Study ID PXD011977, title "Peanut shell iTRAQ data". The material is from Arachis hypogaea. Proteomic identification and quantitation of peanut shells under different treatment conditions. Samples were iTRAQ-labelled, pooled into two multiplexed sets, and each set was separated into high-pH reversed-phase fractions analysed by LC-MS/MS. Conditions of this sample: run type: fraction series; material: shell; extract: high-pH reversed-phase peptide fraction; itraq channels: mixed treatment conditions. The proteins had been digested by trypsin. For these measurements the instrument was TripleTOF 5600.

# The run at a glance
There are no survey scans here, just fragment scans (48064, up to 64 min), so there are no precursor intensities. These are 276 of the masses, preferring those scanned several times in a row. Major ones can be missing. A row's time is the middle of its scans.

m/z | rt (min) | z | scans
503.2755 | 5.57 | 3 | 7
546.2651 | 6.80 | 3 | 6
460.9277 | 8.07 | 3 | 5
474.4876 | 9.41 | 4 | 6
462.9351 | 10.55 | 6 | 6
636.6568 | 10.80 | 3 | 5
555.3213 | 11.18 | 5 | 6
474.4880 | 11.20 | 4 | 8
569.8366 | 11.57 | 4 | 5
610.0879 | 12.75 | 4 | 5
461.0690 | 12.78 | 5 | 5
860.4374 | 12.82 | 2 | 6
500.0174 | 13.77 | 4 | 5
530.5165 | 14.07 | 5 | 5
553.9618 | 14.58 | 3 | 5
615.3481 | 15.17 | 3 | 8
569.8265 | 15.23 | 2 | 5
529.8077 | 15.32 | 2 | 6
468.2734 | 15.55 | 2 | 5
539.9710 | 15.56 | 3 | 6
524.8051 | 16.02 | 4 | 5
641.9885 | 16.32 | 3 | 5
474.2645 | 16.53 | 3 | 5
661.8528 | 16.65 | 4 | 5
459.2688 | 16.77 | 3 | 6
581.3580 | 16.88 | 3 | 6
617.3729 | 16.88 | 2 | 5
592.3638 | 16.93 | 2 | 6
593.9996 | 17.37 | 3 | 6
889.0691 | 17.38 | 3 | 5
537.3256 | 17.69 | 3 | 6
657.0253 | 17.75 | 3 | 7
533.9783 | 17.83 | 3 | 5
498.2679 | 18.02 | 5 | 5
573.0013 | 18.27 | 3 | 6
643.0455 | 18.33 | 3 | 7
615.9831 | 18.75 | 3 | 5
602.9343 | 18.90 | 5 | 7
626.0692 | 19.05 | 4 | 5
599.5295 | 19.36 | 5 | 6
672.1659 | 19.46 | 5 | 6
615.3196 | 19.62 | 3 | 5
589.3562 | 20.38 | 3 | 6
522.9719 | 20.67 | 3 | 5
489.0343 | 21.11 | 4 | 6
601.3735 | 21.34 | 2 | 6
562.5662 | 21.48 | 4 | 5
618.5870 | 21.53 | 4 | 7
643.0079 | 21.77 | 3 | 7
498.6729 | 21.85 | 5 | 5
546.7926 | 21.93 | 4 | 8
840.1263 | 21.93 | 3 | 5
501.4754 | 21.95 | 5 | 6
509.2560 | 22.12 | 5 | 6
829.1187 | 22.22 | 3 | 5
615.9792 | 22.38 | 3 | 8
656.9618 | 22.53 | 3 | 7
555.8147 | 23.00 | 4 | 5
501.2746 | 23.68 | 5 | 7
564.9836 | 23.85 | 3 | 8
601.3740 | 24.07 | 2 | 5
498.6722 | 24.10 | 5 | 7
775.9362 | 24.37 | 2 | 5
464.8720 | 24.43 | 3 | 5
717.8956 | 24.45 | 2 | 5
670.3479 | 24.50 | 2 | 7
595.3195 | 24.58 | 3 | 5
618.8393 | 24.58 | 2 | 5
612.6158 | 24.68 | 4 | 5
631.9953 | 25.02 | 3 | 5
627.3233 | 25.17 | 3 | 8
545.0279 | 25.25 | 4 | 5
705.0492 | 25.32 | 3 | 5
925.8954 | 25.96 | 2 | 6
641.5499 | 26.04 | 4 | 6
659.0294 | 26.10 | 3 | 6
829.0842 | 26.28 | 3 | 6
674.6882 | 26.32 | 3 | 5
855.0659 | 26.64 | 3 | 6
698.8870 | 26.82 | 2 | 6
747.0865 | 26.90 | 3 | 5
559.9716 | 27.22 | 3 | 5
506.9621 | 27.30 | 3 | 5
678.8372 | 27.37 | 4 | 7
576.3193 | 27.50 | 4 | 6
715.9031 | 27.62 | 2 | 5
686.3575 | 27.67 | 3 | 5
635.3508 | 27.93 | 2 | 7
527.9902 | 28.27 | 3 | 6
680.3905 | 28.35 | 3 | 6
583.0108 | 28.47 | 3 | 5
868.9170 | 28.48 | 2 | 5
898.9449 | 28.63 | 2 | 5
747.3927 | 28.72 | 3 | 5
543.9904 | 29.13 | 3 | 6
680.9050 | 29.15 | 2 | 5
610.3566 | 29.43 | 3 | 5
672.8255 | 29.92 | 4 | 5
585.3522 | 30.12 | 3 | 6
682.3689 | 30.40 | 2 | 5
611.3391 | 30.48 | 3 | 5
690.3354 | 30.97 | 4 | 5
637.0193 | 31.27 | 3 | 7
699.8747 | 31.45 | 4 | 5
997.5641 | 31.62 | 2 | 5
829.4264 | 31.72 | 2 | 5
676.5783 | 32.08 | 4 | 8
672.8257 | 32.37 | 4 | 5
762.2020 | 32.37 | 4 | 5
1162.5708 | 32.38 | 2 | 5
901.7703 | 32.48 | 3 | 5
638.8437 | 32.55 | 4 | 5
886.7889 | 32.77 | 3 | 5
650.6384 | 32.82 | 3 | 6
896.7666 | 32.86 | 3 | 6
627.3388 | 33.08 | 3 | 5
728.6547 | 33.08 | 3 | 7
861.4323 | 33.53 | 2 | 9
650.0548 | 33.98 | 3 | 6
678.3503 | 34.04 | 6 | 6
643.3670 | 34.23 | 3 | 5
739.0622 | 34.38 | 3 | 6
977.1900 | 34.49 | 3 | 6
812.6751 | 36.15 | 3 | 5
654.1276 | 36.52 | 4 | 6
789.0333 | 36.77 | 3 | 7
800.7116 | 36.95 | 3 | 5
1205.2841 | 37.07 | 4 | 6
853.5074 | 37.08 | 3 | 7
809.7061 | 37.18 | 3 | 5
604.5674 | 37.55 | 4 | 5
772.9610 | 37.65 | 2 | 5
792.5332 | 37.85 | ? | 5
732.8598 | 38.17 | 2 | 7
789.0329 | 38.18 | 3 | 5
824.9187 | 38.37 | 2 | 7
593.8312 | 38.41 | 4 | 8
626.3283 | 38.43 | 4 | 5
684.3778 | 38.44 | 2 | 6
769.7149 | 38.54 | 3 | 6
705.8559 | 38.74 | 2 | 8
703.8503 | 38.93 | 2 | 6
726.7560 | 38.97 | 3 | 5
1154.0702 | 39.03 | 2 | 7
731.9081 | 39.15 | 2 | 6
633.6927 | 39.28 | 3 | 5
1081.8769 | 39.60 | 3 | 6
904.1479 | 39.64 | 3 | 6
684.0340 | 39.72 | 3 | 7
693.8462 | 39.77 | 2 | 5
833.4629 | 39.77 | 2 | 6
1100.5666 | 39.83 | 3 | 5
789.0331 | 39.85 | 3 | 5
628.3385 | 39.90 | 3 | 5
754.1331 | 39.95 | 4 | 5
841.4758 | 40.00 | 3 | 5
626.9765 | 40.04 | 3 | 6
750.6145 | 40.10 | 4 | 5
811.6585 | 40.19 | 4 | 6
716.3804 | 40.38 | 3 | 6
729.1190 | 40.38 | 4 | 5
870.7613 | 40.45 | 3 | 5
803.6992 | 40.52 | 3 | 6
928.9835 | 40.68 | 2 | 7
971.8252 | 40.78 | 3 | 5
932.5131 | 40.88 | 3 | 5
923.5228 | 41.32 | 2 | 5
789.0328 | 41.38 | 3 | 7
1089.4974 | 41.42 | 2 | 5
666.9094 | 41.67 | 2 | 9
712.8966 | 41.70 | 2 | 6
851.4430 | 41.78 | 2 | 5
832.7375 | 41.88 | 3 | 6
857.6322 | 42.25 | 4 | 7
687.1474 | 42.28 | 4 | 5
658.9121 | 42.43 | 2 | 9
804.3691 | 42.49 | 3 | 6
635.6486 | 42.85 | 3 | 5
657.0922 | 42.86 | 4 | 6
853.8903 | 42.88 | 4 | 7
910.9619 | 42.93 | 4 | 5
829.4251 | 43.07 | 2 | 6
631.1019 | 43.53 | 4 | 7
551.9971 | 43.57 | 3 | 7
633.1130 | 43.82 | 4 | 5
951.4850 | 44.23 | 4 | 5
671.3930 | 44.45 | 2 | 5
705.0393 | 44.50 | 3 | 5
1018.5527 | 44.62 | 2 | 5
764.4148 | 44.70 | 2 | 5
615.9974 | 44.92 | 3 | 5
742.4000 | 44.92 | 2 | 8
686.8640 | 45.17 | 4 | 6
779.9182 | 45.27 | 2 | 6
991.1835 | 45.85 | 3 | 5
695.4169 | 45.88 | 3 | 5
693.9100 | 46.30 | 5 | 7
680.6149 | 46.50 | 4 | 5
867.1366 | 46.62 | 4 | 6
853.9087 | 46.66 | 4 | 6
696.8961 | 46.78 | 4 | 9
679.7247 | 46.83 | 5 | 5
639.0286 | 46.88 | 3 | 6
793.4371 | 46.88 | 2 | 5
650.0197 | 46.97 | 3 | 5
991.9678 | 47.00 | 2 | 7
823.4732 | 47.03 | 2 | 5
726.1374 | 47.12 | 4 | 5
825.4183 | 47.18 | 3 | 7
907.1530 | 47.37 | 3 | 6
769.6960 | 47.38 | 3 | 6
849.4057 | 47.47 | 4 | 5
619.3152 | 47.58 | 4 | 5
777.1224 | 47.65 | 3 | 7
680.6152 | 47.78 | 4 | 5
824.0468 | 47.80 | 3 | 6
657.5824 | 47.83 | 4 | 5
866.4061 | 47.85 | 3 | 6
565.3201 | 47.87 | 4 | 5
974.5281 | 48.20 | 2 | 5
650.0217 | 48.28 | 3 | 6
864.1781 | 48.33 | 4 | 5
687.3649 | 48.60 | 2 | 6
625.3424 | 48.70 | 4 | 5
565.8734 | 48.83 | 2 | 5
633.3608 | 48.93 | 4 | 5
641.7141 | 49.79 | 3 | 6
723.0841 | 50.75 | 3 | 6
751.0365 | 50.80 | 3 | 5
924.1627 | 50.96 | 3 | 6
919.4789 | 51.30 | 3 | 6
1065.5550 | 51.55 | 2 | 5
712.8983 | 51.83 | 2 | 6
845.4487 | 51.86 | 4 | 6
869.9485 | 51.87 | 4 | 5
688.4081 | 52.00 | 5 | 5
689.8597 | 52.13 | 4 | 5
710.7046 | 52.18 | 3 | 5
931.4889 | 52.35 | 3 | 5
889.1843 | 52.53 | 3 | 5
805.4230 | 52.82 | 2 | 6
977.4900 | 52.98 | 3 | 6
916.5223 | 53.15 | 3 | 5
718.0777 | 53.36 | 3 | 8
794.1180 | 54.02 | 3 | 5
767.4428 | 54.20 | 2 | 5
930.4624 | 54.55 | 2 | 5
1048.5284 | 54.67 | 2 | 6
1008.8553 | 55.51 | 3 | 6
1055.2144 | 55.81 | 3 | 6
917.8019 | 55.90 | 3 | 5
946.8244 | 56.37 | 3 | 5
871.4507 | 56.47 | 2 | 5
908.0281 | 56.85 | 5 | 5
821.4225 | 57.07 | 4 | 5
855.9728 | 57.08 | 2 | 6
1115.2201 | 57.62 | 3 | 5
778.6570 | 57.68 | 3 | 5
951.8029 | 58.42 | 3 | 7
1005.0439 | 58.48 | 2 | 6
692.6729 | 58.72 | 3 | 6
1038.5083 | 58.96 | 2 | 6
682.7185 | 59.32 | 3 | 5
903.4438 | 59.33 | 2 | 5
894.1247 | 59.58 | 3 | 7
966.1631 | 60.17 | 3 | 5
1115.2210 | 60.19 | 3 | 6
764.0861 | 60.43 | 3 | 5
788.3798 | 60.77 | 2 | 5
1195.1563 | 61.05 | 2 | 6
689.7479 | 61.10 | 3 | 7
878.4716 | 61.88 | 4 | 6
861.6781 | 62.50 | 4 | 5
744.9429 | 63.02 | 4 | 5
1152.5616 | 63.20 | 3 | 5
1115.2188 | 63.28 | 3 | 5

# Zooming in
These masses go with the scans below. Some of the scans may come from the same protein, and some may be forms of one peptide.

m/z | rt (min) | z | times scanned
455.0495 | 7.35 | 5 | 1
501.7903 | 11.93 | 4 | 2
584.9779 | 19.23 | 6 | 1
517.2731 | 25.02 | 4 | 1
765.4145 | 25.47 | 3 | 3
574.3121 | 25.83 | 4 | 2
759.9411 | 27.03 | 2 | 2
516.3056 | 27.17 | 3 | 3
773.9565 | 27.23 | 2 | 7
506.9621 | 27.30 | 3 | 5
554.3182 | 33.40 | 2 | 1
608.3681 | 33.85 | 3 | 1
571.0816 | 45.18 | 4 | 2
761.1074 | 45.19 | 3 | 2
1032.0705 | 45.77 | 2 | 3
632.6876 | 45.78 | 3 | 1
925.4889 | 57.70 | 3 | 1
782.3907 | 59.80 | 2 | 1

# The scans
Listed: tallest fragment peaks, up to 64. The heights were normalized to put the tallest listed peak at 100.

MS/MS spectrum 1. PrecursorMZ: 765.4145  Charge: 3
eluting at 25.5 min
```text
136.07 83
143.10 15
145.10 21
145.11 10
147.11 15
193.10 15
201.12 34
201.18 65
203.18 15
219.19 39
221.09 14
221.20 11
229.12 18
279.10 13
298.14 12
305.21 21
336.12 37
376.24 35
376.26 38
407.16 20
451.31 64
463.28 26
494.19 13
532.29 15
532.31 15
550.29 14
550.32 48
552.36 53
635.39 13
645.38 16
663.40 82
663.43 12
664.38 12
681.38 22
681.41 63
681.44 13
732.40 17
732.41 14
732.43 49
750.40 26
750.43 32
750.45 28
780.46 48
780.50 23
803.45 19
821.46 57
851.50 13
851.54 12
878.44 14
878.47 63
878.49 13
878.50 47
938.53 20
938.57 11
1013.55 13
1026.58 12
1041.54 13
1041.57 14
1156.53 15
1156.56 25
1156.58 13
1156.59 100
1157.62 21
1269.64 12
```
Matched peaks: 136.07 = imm. Y, 663.40 = b4, 451.31 = y1, 681.41 = y3, 821.46 = b6, 552.36 = y2, 732.43 = b5-18, 550.32 = b3, 780.46 = y4, 376.26 = b1, 201.12 = int. SL, 750.43 = b5, 463.28 = b2, 305.21 = whole tag, 938.53 = y6, 803.45 = b6-18, 229.12 = int. DL, 645.38 = b4-18, 193.10 = int. GY-28, 532.31 = b3-18, 221.09 = int. GY, 851.50 = y5, 1013.55 = a8, 1156.58 = b9, 1041.54 = b8, 279.10 = int. YD, 878.49 = b7, 1269.64 = b10, 664.38 = y3-17
Putative peptide: [iTRAQ8plex]-ASSLSAGYDLSSAVETK[iTRAQ8plex]
Certainty: 0.99
Protein: a variant or close relative of Deoxyuridine 5'-triphosphate nucleotidohydrolase (Ahy_A07g032370, A0A445C6R4)

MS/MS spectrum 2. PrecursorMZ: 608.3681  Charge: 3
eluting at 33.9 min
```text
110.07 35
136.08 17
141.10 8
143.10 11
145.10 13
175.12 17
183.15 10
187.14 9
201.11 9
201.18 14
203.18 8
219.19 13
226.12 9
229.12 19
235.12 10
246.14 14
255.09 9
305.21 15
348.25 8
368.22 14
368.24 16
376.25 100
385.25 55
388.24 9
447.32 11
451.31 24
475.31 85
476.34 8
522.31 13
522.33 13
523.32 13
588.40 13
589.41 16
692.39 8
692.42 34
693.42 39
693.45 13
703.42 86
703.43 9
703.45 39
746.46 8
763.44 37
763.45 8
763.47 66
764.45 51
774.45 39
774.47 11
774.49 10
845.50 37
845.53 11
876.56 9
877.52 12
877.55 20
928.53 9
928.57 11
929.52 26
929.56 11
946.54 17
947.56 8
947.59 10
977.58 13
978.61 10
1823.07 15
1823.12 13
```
Matched peaks: 376.25 = b1, 475.31 = b2, 385.25 = y3, 764.45 = y7+i, 845.50 = b6, 110.07 = imm. H, 692.42 = y6, 929.52 = b7-18+i, 946.54 = b7, 175.12 = y1, 589.41 = b3+i, 368.22 = y3-17, 588.40 = b3, 977.58 = y9, 522.31 = y4, 774.47 = b5, 447.32 = a2, 703.43 = b4, 928.53 = b7-18, 348.25 = a1, 763.45 = y7
Putative peptide: [iTRAQ8plex]-AVLDAATIAGLHPLR isolated at M+1
Certainty: 0.99
Protein: Heat shock 70 kDa protein (Ahy_B09g094800, A0A444XCH2)

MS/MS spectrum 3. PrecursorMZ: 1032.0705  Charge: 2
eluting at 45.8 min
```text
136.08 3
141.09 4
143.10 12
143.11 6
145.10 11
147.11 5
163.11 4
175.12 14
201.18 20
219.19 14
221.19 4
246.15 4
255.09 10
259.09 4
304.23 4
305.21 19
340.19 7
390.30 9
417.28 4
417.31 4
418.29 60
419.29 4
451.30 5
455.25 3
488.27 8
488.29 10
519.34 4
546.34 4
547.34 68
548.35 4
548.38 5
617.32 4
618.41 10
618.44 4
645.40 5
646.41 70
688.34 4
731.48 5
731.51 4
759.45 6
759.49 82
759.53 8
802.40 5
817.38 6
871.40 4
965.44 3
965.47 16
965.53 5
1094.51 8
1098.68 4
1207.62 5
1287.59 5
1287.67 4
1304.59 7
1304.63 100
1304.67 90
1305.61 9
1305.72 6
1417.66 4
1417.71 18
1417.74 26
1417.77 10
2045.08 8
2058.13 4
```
Matched peaks: 1304.63 = y11, 759.49 = b4, 646.41 = b3, 547.34 = b2, 418.29 = b1, 1417.74 = y12, 305.21 = whole tag, 965.47 = y8, 175.12 = y1, 618.41 = a3, 488.29 = y4, 390.30 = a1, 1094.51 = y9, 340.19 = int. PIE, 1207.62 = y10, 802.40 = y7, 617.32 = y5, 519.34 = a2, 1098.68 = b7, 136.08 = imm. Y
Putative peptide: [iTRAQ8plex]-IEVIPIEYANEAIER
Certainty: 0.99
Protein: Enoyl reductase (ER) domain-containing protein (Ahy_A10g050874, A0A445BAT0)

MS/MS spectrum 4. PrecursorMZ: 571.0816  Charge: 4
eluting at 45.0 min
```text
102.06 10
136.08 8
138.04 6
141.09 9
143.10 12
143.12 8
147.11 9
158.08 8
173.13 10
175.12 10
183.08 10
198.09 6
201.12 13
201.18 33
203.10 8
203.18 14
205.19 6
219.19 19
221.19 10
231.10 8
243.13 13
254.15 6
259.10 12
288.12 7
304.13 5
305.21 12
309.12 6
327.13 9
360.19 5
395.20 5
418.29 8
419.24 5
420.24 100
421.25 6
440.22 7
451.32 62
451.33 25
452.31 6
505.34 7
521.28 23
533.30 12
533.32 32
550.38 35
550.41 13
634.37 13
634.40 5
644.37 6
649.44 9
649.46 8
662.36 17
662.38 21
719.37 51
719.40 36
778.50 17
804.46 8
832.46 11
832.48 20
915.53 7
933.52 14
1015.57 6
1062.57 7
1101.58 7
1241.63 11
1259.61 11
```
Matched peaks: 420.24 = b1, 451.32 = y1, 719.40 = b4, 550.38 = y2, 533.32 = b2, 832.48 = b5, 778.50 = y4, 662.36 = b3, 933.52 = b6, 243.13 = int. LE, 201.12 = int. SI, 634.37 = a3, 102.06 = imm. E, 649.46 = y3, 1062.57 = b7, 288.12 = int. TEG, 1101.58 = b8-18
Putative peptide: [iTRAQ8plex]-DLEGLTEGASIIEVVK[iTRAQ8plex]
Certainty: 0.99
Protein: Malic enzyme (Ahy_B02g058031, A0A445ADN6)

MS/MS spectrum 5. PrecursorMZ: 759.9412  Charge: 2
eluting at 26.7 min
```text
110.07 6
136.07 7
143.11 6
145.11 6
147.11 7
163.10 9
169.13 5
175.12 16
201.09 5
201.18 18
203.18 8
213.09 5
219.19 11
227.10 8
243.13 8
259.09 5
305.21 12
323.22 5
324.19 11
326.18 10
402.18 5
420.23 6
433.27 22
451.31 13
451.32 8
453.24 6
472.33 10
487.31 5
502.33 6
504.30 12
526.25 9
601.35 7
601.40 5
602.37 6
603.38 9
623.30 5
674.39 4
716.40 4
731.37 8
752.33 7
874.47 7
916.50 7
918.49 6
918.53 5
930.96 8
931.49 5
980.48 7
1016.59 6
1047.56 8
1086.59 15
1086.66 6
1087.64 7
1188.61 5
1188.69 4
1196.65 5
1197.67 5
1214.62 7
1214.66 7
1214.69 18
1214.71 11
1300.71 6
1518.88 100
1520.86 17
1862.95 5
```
Matched peaks: 1518.88 = prec, 433.27 = b1, 175.12 = y1, 504.30 = b2, 472.33 = y4, 603.38 = b3, 1047.56 = b7, 916.50 = y8, 1214.66 = b9-17, 918.53 = b6, 716.40 = y6
Putative peptide: [iTRAQ8plex]-QAVSLDEALLR
Certainty: 0.99
Protein: Uncharacterized protein (Ahy_A04g017068, A0A445D9V5)

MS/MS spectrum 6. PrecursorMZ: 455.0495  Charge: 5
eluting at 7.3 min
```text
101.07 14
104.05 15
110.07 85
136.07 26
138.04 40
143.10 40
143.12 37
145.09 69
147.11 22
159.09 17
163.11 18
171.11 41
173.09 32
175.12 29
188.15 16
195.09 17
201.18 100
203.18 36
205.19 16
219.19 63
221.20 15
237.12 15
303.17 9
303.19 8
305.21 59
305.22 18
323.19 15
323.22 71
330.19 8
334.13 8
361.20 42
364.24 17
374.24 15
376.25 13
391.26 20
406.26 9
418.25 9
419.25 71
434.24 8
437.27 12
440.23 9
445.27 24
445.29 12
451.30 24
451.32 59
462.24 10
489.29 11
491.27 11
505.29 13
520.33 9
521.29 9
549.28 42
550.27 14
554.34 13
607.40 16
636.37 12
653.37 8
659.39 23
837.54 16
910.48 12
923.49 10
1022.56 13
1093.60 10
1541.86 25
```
Matched peaks: none made
Putative peptide: no peptide assigned

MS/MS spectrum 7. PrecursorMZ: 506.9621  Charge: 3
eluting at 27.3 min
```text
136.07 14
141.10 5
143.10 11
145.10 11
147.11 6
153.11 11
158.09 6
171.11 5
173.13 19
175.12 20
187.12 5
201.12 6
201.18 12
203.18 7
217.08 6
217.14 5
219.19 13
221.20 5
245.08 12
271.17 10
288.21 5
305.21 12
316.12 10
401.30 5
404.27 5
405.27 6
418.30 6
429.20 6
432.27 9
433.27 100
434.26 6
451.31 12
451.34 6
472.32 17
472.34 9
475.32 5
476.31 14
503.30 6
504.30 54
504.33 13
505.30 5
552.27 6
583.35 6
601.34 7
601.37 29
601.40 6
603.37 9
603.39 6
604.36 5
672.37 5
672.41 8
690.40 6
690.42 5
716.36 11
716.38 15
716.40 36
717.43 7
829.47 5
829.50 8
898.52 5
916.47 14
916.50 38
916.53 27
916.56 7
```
The same neutral mass as scan 5, in a different charge state. The peaks in common include scan 5's b1, b2, b3, y1, y4, y6 and y8.
Matched peaks: 433.27 = b1, 504.30 = b2, 916.50 = y8, 716.40 = y6, 601.37 = y5, 175.12 = y1, 173.13 = int. SL-28, 472.32 = y4, 476.31 = a2, 245.08 = int. DE, 305.21 = whole tag, 271.17 = y2-17, 603.37 = b3, 690.40 = b4, 583.35 = y5-18, 201.12 = int. SL, 429.20 = int. LDEA, 217.08 = int. DE-28, 158.09 = y1-17, 405.27 = a1, 171.11 = int. AV, 288.21 = y2, 829.47 = y7
Putative peptide: [iTRAQ8plex]-QAVSLDEALLR
Certainty: 0.99
Protein: Uncharacterized protein (Ahy_A04g017068, A0A445D9V5)

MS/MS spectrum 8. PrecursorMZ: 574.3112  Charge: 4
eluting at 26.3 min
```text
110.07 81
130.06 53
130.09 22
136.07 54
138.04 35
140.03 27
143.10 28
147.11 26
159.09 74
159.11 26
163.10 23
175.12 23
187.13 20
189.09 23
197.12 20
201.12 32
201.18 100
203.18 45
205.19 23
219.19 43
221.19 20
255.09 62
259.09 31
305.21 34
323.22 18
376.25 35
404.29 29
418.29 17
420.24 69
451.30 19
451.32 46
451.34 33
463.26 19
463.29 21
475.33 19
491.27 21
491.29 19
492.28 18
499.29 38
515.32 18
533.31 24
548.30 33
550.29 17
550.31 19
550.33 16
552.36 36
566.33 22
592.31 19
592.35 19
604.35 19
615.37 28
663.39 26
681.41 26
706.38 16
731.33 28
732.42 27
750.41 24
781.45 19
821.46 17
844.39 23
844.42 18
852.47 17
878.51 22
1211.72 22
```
The same neutral mass as scan 1, at another charge. The peaks in common include scan 1's b1, b3, b4, b6, y1, y2 and y3.
Matched peaks: 136.07 = imm. Y, 451.32 = y1, 552.36 = y2, 376.25 = b1, 305.21 = whole tag, 732.42 = b5-18, 681.41 = y3, 663.39 = b4, 550.31 = b3, 821.46 = b6
Putative peptide: [iTRAQ8plex]-ASSLSAGYDLSSAVETK[iTRAQ8plex]
Certainty: 0.99
Protein: a variant or close relative of Deoxyuridine 5'-triphosphate nucleotidohydrolase (Ahy_A07g032370, A0A445C6R4)

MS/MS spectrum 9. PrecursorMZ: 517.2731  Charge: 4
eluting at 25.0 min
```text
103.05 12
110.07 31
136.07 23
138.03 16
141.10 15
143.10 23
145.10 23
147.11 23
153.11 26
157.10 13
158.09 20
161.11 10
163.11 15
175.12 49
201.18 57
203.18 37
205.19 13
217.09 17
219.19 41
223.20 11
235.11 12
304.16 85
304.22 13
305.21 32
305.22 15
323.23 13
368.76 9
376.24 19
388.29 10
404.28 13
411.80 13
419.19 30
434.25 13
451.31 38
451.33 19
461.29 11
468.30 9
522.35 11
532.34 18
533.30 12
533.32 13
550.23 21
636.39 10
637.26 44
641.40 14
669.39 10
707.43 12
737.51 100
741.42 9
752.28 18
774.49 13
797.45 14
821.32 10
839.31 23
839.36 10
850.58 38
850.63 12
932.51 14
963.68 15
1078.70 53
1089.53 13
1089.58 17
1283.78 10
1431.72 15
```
Matched peaks: 737.51 = b1, 304.16 = y2, 1078.70 = b4, 175.12 = y1, 637.26 = y5, 850.58 = b2, 419.19 = y3, 839.31 = y7, 550.23 = y4, 158.09 = y1-17, 752.28 = y6, 963.68 = b3, 821.32 = y7-18
Putative peptide: [iTRAQ8plex]-K[iTRAQ8plex]LLDFSDSMDER isolated at M+2
Certainty: 0.99
Protein: Uncharacterized protein (Ahy_A04g017068, A0A445D9V5)

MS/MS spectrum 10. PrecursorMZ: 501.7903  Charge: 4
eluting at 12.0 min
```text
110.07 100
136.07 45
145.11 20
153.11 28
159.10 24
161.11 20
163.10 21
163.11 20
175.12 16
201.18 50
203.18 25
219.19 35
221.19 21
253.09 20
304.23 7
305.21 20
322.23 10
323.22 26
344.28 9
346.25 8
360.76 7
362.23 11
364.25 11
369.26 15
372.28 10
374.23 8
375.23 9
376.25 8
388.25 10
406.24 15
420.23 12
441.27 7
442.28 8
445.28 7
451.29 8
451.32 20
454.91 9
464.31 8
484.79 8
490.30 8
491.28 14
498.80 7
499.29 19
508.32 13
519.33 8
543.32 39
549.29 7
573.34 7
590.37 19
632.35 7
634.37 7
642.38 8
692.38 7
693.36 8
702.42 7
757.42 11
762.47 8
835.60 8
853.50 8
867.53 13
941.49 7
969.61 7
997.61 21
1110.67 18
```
Matched peaks: 110.07 = imm. H, 543.32 = y5, 997.61 = b3, 1110.67 = b4, 175.12 = y1, 369.26 = b1^2, 757.42 = y7, 375.23 = y3, 490.30 = b3-18^2, 969.61 = a3
Putative peptide: [iTRAQ8plex]-K[iTRAQ8plex]MEIHDVPAVTR
Certainty: 0.98
Protein: Glycylpeptide N-tetradecanoyltransferase (Ahy_A09g046049, A0A445BNR8)

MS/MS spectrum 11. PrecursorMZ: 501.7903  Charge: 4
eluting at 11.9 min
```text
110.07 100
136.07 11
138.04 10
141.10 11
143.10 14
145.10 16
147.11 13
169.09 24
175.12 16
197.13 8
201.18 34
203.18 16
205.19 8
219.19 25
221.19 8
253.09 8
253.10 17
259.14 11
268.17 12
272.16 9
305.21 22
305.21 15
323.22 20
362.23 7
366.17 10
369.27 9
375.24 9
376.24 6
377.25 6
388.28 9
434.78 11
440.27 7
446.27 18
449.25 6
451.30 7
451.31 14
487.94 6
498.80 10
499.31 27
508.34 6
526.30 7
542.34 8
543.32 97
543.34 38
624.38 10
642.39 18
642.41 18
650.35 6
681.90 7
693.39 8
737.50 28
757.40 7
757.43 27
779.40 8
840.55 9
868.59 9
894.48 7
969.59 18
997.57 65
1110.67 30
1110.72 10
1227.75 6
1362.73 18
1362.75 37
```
Same precursor as scan 10 and at about the same time. Recurring here: scan 10's b4, y1, y5 and y7.
Matched peaks: 110.07 = imm. H, 543.32 = y5, 997.57 = b3, 1362.75 = b6, 1110.67 = b4, 737.50 = b1, 757.43 = y7, 969.59 = a3, 446.27 = y4, 642.39 = y6, 175.12 = y1, 268.17 = int. VPA, 434.78 = b2^2, 259.14 = y2-17, 366.17 = int. IHD, 624.38 = y6-18, 272.16 = y5^2, 840.55 = a2, 894.48 = y8, 526.30 = y5-17, 487.94 = b7^3
Putative peptide: [iTRAQ8plex]-K[iTRAQ8plex]MEIHDVPAVTR
Certainty: 0.99
Protein: Glycylpeptide N-tetradecanoyltransferase (Ahy_A09g046049, A0A445BNR8)

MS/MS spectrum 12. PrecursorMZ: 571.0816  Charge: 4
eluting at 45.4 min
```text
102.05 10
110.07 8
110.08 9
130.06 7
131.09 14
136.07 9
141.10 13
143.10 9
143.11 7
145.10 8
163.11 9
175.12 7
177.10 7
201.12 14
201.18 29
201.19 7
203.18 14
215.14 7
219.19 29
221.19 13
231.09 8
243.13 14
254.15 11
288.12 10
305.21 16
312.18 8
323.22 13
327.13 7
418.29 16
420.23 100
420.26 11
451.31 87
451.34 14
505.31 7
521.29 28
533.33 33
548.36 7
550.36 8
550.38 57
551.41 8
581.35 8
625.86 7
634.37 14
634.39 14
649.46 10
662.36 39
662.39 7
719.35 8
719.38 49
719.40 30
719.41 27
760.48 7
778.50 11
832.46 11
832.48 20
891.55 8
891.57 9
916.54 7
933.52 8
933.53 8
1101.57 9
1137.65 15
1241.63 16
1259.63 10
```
The same precursor as scan 4 and at about the same time. The peaks in common include scan 4's b2, b3, b5, b6, y1, y2, y3 and y4.
Matched peaks: 420.23 = b1, 451.31 = y1, 550.38 = y2, 719.38 = b4, 662.36 = b3, 533.33 = b2, 832.48 = b5, 305.21 = whole tag, 634.37 = a3, 201.12 = int. SI, 243.13 = int. LE, 778.50 = y4, 649.46 = y3, 288.12 = int. TEG, 1259.63 = b10-18, 1101.57 = b8-18, 891.57 = y5, 933.52 = b6, 215.14 = int. LT, 760.48 = y4-18
Putative peptide: [iTRAQ8plex]-DLEGLTEGASIIEVVK[iTRAQ8plex]
Certainty: 0.99
Protein: Malic enzyme (Ahy_B02g058031, A0A445ADN6)

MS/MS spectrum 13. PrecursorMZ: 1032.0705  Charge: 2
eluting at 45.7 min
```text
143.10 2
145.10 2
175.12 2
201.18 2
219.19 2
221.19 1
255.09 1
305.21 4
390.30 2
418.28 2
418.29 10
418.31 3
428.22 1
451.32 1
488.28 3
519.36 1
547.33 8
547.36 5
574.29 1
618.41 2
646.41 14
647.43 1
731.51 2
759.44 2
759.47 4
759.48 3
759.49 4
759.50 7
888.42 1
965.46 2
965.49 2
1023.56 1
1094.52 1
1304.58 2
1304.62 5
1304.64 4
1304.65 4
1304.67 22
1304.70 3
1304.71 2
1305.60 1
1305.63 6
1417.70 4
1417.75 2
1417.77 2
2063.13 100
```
Same precursor as scan 3 and at about the same time. Shared peaks include that scan's b3, b4, y1, y4, y8, y9, y11 and y12.
Matched peaks: 2063.13 = prec, 646.41 = b3, 418.29 = b1, 547.33 = b2, 305.21 = whole tag, 1304.65 = y11, 759.49 = b4, 488.28 = y4, 175.12 = y1, 390.30 = a1, 965.46 = y8, 1417.75 = y12, 618.41 = a3, 1094.52 = y9, 1023.56 = prec-17^2, 574.29 = int. PIEYA
Putative peptide: [iTRAQ8plex]-IEVIPIEYANEAIER
Certainty: 0.99
Protein: Enoyl reductase (ER) domain-containing protein (Ahy_A10g050874, A0A445BAT0)

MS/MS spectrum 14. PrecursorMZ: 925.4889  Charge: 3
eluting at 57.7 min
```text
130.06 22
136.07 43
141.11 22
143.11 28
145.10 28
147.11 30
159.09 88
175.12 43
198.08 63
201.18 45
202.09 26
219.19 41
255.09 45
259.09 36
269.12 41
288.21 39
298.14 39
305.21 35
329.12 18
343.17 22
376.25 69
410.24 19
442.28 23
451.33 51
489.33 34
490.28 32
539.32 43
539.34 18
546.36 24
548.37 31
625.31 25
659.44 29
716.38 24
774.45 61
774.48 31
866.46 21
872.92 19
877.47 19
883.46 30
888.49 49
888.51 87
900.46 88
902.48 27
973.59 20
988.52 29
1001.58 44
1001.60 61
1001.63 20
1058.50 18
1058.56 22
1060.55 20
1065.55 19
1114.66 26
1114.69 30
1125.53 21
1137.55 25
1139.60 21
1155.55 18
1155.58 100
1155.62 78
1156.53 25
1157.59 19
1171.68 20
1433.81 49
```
Matched peaks: 1155.58 = y11, 159.09 = imm. W, 900.46 = y8, 888.51 = b6, 376.25 = b1, 1001.60 = b7, 1433.81 = b11, 175.12 = y1, 288.21 = y2, 298.14 = int. PEA, 305.21 = whole tag, 489.33 = b2, 490.28 = y4, 774.48 = b5, 659.44 = b4, 1114.66 = b8, 546.36 = b3, 716.38 = y6, 1171.68 = b9, 973.59 = a7, 1058.50 = y19^2
Putative peptide: [iTRAQ8plex]-ALGIDNILGFDWPASPSPEAMIR
Certainty: 0.99
Protein: RNA helicase (Ahy_A10g051156, A0A445BBR5)

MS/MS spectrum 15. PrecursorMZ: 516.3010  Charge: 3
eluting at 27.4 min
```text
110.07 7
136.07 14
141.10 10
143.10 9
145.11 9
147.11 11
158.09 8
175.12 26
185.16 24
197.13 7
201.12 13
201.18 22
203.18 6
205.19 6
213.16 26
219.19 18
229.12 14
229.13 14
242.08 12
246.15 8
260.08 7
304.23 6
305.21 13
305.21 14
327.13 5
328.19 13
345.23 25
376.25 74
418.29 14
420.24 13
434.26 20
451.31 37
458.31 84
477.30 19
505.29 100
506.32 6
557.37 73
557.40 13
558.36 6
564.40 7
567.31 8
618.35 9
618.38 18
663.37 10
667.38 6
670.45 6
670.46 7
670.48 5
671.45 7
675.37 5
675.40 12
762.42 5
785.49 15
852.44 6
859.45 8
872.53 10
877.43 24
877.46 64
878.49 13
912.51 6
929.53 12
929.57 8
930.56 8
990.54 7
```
Matched peaks: 505.29 = b2, 458.31 = y4, 376.25 = b1, 557.37 = y5, 877.46 = b6, 175.12 = y1, 213.16 = int. IV, 345.23 = y3, 185.16 = int. IV-28, 477.30 = a2, 618.38 = b3, 785.49 = y7, 305.21 = whole tag, 229.13 = y2-17, 328.19 = y3-17, 675.40 = b4, 929.53 = y9, 872.53 = y8, 246.15 = y2, 859.45 = b6-18, 158.09 = y1-17, 670.46 = y6, 990.54 = b7, 912.51 = y9-17, 762.42 = b5
Putative peptide: [iTRAQ8plex]-AEIGSDIVIVAR
Certainty: 0.90
Protein: Uncharacterized protein (Ahy_A04g017068, A0A445D9V5)

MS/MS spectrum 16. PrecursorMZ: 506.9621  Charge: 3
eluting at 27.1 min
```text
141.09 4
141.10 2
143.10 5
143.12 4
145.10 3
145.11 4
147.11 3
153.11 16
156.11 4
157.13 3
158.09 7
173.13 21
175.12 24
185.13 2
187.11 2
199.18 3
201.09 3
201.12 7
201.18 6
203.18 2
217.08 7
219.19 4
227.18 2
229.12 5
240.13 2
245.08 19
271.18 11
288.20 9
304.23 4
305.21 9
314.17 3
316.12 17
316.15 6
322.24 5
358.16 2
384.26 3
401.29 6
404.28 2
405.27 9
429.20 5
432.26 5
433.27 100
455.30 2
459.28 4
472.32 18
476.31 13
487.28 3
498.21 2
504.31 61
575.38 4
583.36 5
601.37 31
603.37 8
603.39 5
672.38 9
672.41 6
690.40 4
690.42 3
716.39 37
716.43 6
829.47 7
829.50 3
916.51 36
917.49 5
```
Same precursor as scan 7 and at about the same time. Recurring here: scan 7's b3, y1, y2, y4, y5, y6, y7 and y8.
Matched peaks: 433.27 = b1, 504.31 = b2, 716.39 = y6, 916.51 = y8, 601.37 = y5, 175.12 = y1, 173.13 = int. SL-28, 245.08 = int. DE, 472.32 = y4, 476.31 = a2, 271.18 = y2-17, 405.27 = a1, 305.21 = whole tag, 288.20 = y2, 603.37 = b3, 829.47 = y7, 201.12 = int. SL, 217.08 = int. DE-28, 158.09 = y1-17, 401.29 = y3, 316.15 = int. SLD, 429.20 = int. LDEA, 229.12 = int. LD, 583.36 = y5-18, 575.38 = a3, 690.42 = b4, 487.28 = b2-17, 384.26 = y3-17, 314.17 = int. EAL, 157.13 = int. AL-28, 201.09 = int. EA, 199.18 = int. LL-28, 227.18 = int. LL, 358.16 = int. LDE, 455.30 = y4-17, 185.13 = int. AL, 187.11 = int. VS
Putative peptide: [iTRAQ8plex]-QAVSLDEALLR
Certainty: 0.99
Protein: Uncharacterized protein (Ahy_A04g017068, A0A445D9V5)

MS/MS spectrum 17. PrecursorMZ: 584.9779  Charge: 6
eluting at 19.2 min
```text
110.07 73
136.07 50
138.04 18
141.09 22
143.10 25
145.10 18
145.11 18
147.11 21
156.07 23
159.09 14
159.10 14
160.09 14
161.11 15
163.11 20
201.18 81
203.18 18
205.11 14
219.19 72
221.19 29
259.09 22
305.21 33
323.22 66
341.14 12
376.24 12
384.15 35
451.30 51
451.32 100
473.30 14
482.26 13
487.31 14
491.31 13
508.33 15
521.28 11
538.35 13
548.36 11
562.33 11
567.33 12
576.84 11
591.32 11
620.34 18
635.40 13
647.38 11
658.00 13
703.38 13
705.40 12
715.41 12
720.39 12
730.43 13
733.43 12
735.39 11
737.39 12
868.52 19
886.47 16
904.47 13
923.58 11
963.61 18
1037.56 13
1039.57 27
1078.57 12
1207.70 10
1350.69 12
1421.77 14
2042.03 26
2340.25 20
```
Matched peaks: 451.32 = y1
Putative peptide: [iTRAQ8plex]-DPISSFSDFQK[iTRAQ8plex]FSVSN[Deamidated]PEVFWK[iTRAQ8plex]
Certainty: 0.15
Also possible: [iTRAQ8plex]-DPISSFSDFQK[iTRAQ8plex]FSVSNPEVFWK[iTRAQ8plex] isolated at M+1 (0.10); [iTRAQ8plex]-DPISSFSDFQ[Deamidated]K[iTRAQ8plex]FSVSNPEVFWK[iTRAQ8plex] (0.05); [iTRAQ8plex]-M[Oxidation]QDK[iTRAQ8plex]HLEPDIVTQINMVGC[Carbamidomethyl]YGK[iTRAQ8plex] (0.05); none of these (0.65)
Protein: AMP-dependent synthetase/ligase domain-containing protein (Ahy_A10g047958, A0A445B3V9), if the peptide is right

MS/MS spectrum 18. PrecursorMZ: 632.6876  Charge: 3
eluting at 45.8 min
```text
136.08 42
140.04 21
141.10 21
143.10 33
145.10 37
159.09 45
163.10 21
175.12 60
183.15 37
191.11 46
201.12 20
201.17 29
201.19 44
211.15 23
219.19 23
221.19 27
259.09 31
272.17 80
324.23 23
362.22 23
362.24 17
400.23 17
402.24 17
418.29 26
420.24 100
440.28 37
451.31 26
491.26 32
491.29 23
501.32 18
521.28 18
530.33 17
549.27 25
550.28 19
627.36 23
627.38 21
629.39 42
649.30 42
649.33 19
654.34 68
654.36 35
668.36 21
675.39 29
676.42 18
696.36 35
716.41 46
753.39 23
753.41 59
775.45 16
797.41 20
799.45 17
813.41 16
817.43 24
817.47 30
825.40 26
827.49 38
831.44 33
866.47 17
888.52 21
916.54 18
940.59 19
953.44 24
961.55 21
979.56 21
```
Matched peaks: 420.24 = b1, 175.12 = y1, 827.49 = y7, 696.36 = b3, 825.40 = b4, 953.44 = b5, 324.23 = int. LPI, 362.22 = y6-17^2, 668.36 = a3, 627.38 = y5, 940.59 = y8, 521.28 = a2, 530.33 = y4
Putative peptide: [iTRAQ8plex]-DEFEQLSLPILER isolated at M+3
Certainty: 0.99
Protein: Heat shock 70 kDa protein (Ahy_B09g094800, A0A444XCH2)

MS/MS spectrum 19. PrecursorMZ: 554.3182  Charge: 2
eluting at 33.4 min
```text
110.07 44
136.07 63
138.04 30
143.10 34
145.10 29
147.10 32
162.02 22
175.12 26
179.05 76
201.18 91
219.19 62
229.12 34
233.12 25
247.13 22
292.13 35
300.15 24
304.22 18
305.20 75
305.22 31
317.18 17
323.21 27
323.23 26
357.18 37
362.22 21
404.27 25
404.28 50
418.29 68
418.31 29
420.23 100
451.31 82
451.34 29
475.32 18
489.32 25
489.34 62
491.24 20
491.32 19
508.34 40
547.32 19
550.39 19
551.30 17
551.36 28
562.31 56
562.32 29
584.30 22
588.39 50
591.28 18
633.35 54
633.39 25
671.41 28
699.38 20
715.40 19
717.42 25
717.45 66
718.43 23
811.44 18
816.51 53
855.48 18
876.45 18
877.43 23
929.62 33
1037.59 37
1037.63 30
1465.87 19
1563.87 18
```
Matched peaks: 179.05 = y1, 418.29 = b1, 717.45 = b4, 489.34 = b2, 816.51 = b5, 588.39 = b3, 292.13 = y2
Putative peptide: [iTRAQ8plex]-LAVEVLC[Carbamidomethyl]
Certainty: 0.90
Protein: Beta-galactosidase (Ahy_B09g099053, A0A444XTK4)

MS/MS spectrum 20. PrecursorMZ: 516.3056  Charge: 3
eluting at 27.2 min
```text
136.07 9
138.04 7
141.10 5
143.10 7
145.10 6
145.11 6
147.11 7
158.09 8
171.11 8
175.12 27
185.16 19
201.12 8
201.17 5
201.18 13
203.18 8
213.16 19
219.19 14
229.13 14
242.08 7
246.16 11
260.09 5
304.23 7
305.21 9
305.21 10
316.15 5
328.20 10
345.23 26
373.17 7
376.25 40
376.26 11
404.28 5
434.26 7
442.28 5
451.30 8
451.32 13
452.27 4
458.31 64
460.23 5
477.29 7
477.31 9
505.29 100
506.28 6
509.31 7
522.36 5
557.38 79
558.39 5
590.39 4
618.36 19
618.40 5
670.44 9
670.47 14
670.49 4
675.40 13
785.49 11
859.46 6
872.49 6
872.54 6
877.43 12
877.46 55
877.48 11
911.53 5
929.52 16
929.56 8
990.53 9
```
Same precursor as scan 15 and at about the same time. Recurring here: that scan's b7, y1, y2, y3, y4, y5, y6 and y7.
Matched peaks: 505.29 = b2, 557.38 = y5, 458.31 = y4, 877.46 = b6, 376.25 = b1, 175.12 = y1, 345.23 = y3, 618.36 = b3, 213.16 = int. IV, 229.13 = y2-17, 670.47 = y6, 675.40 = b4, 246.16 = y2, 785.49 = y7, 328.20 = y3-17, 990.53 = b7, 158.09 = y1-17, 171.11 = int. IG, 242.08 = int. GSD-18, 373.17 = int. IGSD, 859.46 = b6-18, 911.53 = y9-18, 260.09 = int. GSD, 316.15 = int. SDI, 590.39 = a3
Putative peptide: [iTRAQ8plex]-AEIGSDIVIVAR
Certainty: 0.99
Protein: Uncharacterized protein (Ahy_A04g017068, A0A445D9V5)

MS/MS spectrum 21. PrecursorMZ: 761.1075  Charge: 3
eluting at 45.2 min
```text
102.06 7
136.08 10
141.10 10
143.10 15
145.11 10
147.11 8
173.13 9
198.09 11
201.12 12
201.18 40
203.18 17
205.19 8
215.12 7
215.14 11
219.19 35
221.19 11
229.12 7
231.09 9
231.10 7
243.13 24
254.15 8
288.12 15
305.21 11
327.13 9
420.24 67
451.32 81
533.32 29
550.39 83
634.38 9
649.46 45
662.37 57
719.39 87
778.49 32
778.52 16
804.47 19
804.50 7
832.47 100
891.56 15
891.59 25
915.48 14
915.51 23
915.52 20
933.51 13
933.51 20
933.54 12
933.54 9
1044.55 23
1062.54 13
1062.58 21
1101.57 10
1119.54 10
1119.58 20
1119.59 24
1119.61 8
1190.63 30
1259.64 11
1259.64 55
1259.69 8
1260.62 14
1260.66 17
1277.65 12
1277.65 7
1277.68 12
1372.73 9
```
The same neutral mass as scan 4, in a different charge state and at about the same time. The peaks in common include scan 4's b4, b5, b6, b7, y1, y2, y3 and y4.
Matched peaks: 832.47 = b5, 719.39 = b4, 550.39 = y2, 451.32 = y1, 420.24 = b1, 662.37 = b3, 1259.64 = b10-18, 649.46 = y3, 778.49 = y4, 1190.63 = b9, 533.32 = b2, 891.59 = y5, 1119.59 = b8, 243.13 = int. LE, 915.51 = b6-18, 1044.55 = b7-18, 1062.58 = b7, 933.51 = b6, 288.12 = int. TEG, 201.12 = int. SI, 305.21 = whole tag, 1101.57 = b8-18, 1372.73 = b11-18, 173.13 = int. SI-28, 634.38 = a3, 229.12 = int. EV, 102.06 = imm. E, 1277.65 = b10
Putative peptide: [iTRAQ8plex]-DLEGLTEGASIIEVVK[iTRAQ8plex]
Certainty: 0.99
Protein: Malic enzyme (Ahy_B02g058031, A0A445ADN6)

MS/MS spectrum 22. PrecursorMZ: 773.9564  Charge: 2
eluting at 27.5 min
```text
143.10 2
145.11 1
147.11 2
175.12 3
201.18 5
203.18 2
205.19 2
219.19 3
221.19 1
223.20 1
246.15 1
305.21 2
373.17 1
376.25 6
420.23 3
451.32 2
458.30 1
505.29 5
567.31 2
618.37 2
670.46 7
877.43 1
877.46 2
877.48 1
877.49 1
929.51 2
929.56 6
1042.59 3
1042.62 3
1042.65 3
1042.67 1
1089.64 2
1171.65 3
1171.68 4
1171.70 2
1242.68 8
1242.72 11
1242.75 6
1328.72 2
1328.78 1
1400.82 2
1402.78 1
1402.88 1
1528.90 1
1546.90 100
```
The same neutral mass as scan 20, in a different charge state and at about the same time. Recurring here: scan 20's b1, b2, b3, b6, y1, y2, y4 and y6.
Matched peaks: 1546.90 = prec, 670.46 = y6, 376.25 = b1, 929.56 = y9, 505.29 = b2, 1171.68 = y11, 1042.62 = y10, 175.12 = y1, 877.46 = b6, 618.37 = b3, 305.21 = whole tag, 246.15 = y2, 458.30 = y4
Putative peptide: [iTRAQ8plex]-AEIGSDIVIVAR
Certainty: 0.99
Protein: Uncharacterized protein (Ahy_A04g017068, A0A445D9V5)

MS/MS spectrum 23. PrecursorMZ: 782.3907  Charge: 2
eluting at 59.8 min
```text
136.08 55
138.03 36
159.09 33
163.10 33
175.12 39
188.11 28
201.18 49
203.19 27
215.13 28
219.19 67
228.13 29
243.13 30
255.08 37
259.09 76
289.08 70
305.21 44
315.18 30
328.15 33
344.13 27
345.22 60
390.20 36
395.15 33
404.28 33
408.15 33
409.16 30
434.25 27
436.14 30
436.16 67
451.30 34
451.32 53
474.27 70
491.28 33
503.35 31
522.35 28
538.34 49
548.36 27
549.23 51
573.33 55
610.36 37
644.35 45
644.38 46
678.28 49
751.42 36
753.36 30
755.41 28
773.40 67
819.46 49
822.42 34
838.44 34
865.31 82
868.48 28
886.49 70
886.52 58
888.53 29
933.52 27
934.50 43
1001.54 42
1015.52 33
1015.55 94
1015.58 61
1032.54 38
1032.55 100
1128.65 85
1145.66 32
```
Matched peaks: 1015.55 = y9, 1128.65 = y10, 886.49 = y8, 289.08 = b2, 474.27 = y4, 436.16 = b3, 773.40 = y7, 345.22 = y3, 573.33 = y5, 549.23 = b4, 678.28 = b5, 644.38 = y6, 755.41 = y7-18, 868.48 = y8-18
Putative peptide: [Acetyl]-MDFLELEAVEGLR
Certainty: 0.99
Protein: Protein transport protein SEC23 (Ahy_A04g021419, A0A445DKE9)

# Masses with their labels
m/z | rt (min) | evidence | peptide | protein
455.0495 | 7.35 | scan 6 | unlabelled | -
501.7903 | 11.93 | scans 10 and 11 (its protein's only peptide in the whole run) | [iTRAQ8plex]-K[iTRAQ8plex]MEIHDVPAVTR | Glycylpeptide N-tetradecanoyltransferase (A0A445BNR8) (rests on one peptide)
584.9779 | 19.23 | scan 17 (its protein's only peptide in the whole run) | [iTRAQ8plex]-DPISSFSDFQK[iTRAQ8plex]FSVSN[Deamidated]PEVFWK[iTRAQ8plex] (only a guess) | AMP-dependent synthetase/ligase domain-containing protein (A0A445B3V9), if the peptide is right (rests on one peptide)
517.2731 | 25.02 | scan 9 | [iTRAQ8plex]-K[iTRAQ8plex]LLDFSDSMDER isolated at M+2 | Uncharacterized protein (A0A445D9V5)
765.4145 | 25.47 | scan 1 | [iTRAQ8plex]-ASSLSAGYDLSSAVETK[iTRAQ8plex] | a variant or close relative of Deoxyuridine 5'-triphosphate nucleotidohydrolase (A0A445C6R4)
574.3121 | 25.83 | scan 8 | [iTRAQ8plex]-ASSLSAGYDLSSAVETK[iTRAQ8plex] | a variant or close relative of Deoxyuridine 5'-triphosphate nucleotidohydrolase (A0A445C6R4)
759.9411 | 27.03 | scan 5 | [iTRAQ8plex]-QAVSLDEALLR | Uncharacterized protein (A0A445D9V5)
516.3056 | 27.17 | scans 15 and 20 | [iTRAQ8plex]-AEIGSDIVIVAR | Uncharacterized protein (A0A445D9V5)
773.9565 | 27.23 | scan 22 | [iTRAQ8plex]-AEIGSDIVIVAR | Uncharacterized protein (A0A445D9V5)
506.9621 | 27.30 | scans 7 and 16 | [iTRAQ8plex]-QAVSLDEALLR | Uncharacterized protein (A0A445D9V5)
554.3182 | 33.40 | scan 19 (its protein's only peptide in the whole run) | [iTRAQ8plex]-LAVEVLC[Carbamidomethyl] | Beta-galactosidase (A0A444XTK4) (rests on one peptide)
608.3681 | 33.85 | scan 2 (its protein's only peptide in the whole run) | [iTRAQ8plex]-AVLDAATIAGLHPLR isolated at M+1 | Heat shock 70 kDa protein (A0A444XCH2) (rests on one peptide)
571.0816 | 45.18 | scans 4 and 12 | [iTRAQ8plex]-DLEGLTEGASIIEVVK[iTRAQ8plex] | Malic enzyme (A0A445ADN6)
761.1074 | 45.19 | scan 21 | [iTRAQ8plex]-DLEGLTEGASIIEVVK[iTRAQ8plex] | Malic enzyme (A0A445ADN6)
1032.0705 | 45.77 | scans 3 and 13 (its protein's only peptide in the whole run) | [iTRAQ8plex]-IEVIPIEYANEAIER | Enoyl reductase (ER) domain-containing protein (A0A445BAT0) (rests on one peptide)
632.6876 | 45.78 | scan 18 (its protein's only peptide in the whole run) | [iTRAQ8plex]-DEFEQLSLPILER isolated at M+3 | Heat shock 70 kDa protein (A0A444XCH2) (rests on one peptide)
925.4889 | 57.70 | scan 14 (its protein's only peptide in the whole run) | [iTRAQ8plex]-ALGIDNILGFDWPASPSPEAMIR | RNA helicase (A0A445BBR5) (rests on one peptide)
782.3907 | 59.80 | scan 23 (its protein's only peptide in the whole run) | [Acetyl]-MDFLELEAVEGLR | Protein transport protein SEC23 (A0A445DKE9) (rests on one peptide)

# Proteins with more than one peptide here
- Scans 2 and 18: 2 peptides of Heat shock 70 kDa protein (Ahy_B09g094800, A0A444XCH2). These scans cover residues 155-169 and 301-313 of its 843 residues.
- Scans 5, 7, 9, 15, 16, 20 and 22: 3 peptides of Uncharacterized protein (Ahy_A04g017068, A0A445D9V5). These scans cover residues 229-240, 245-255 and 424-435 of its 446 residues.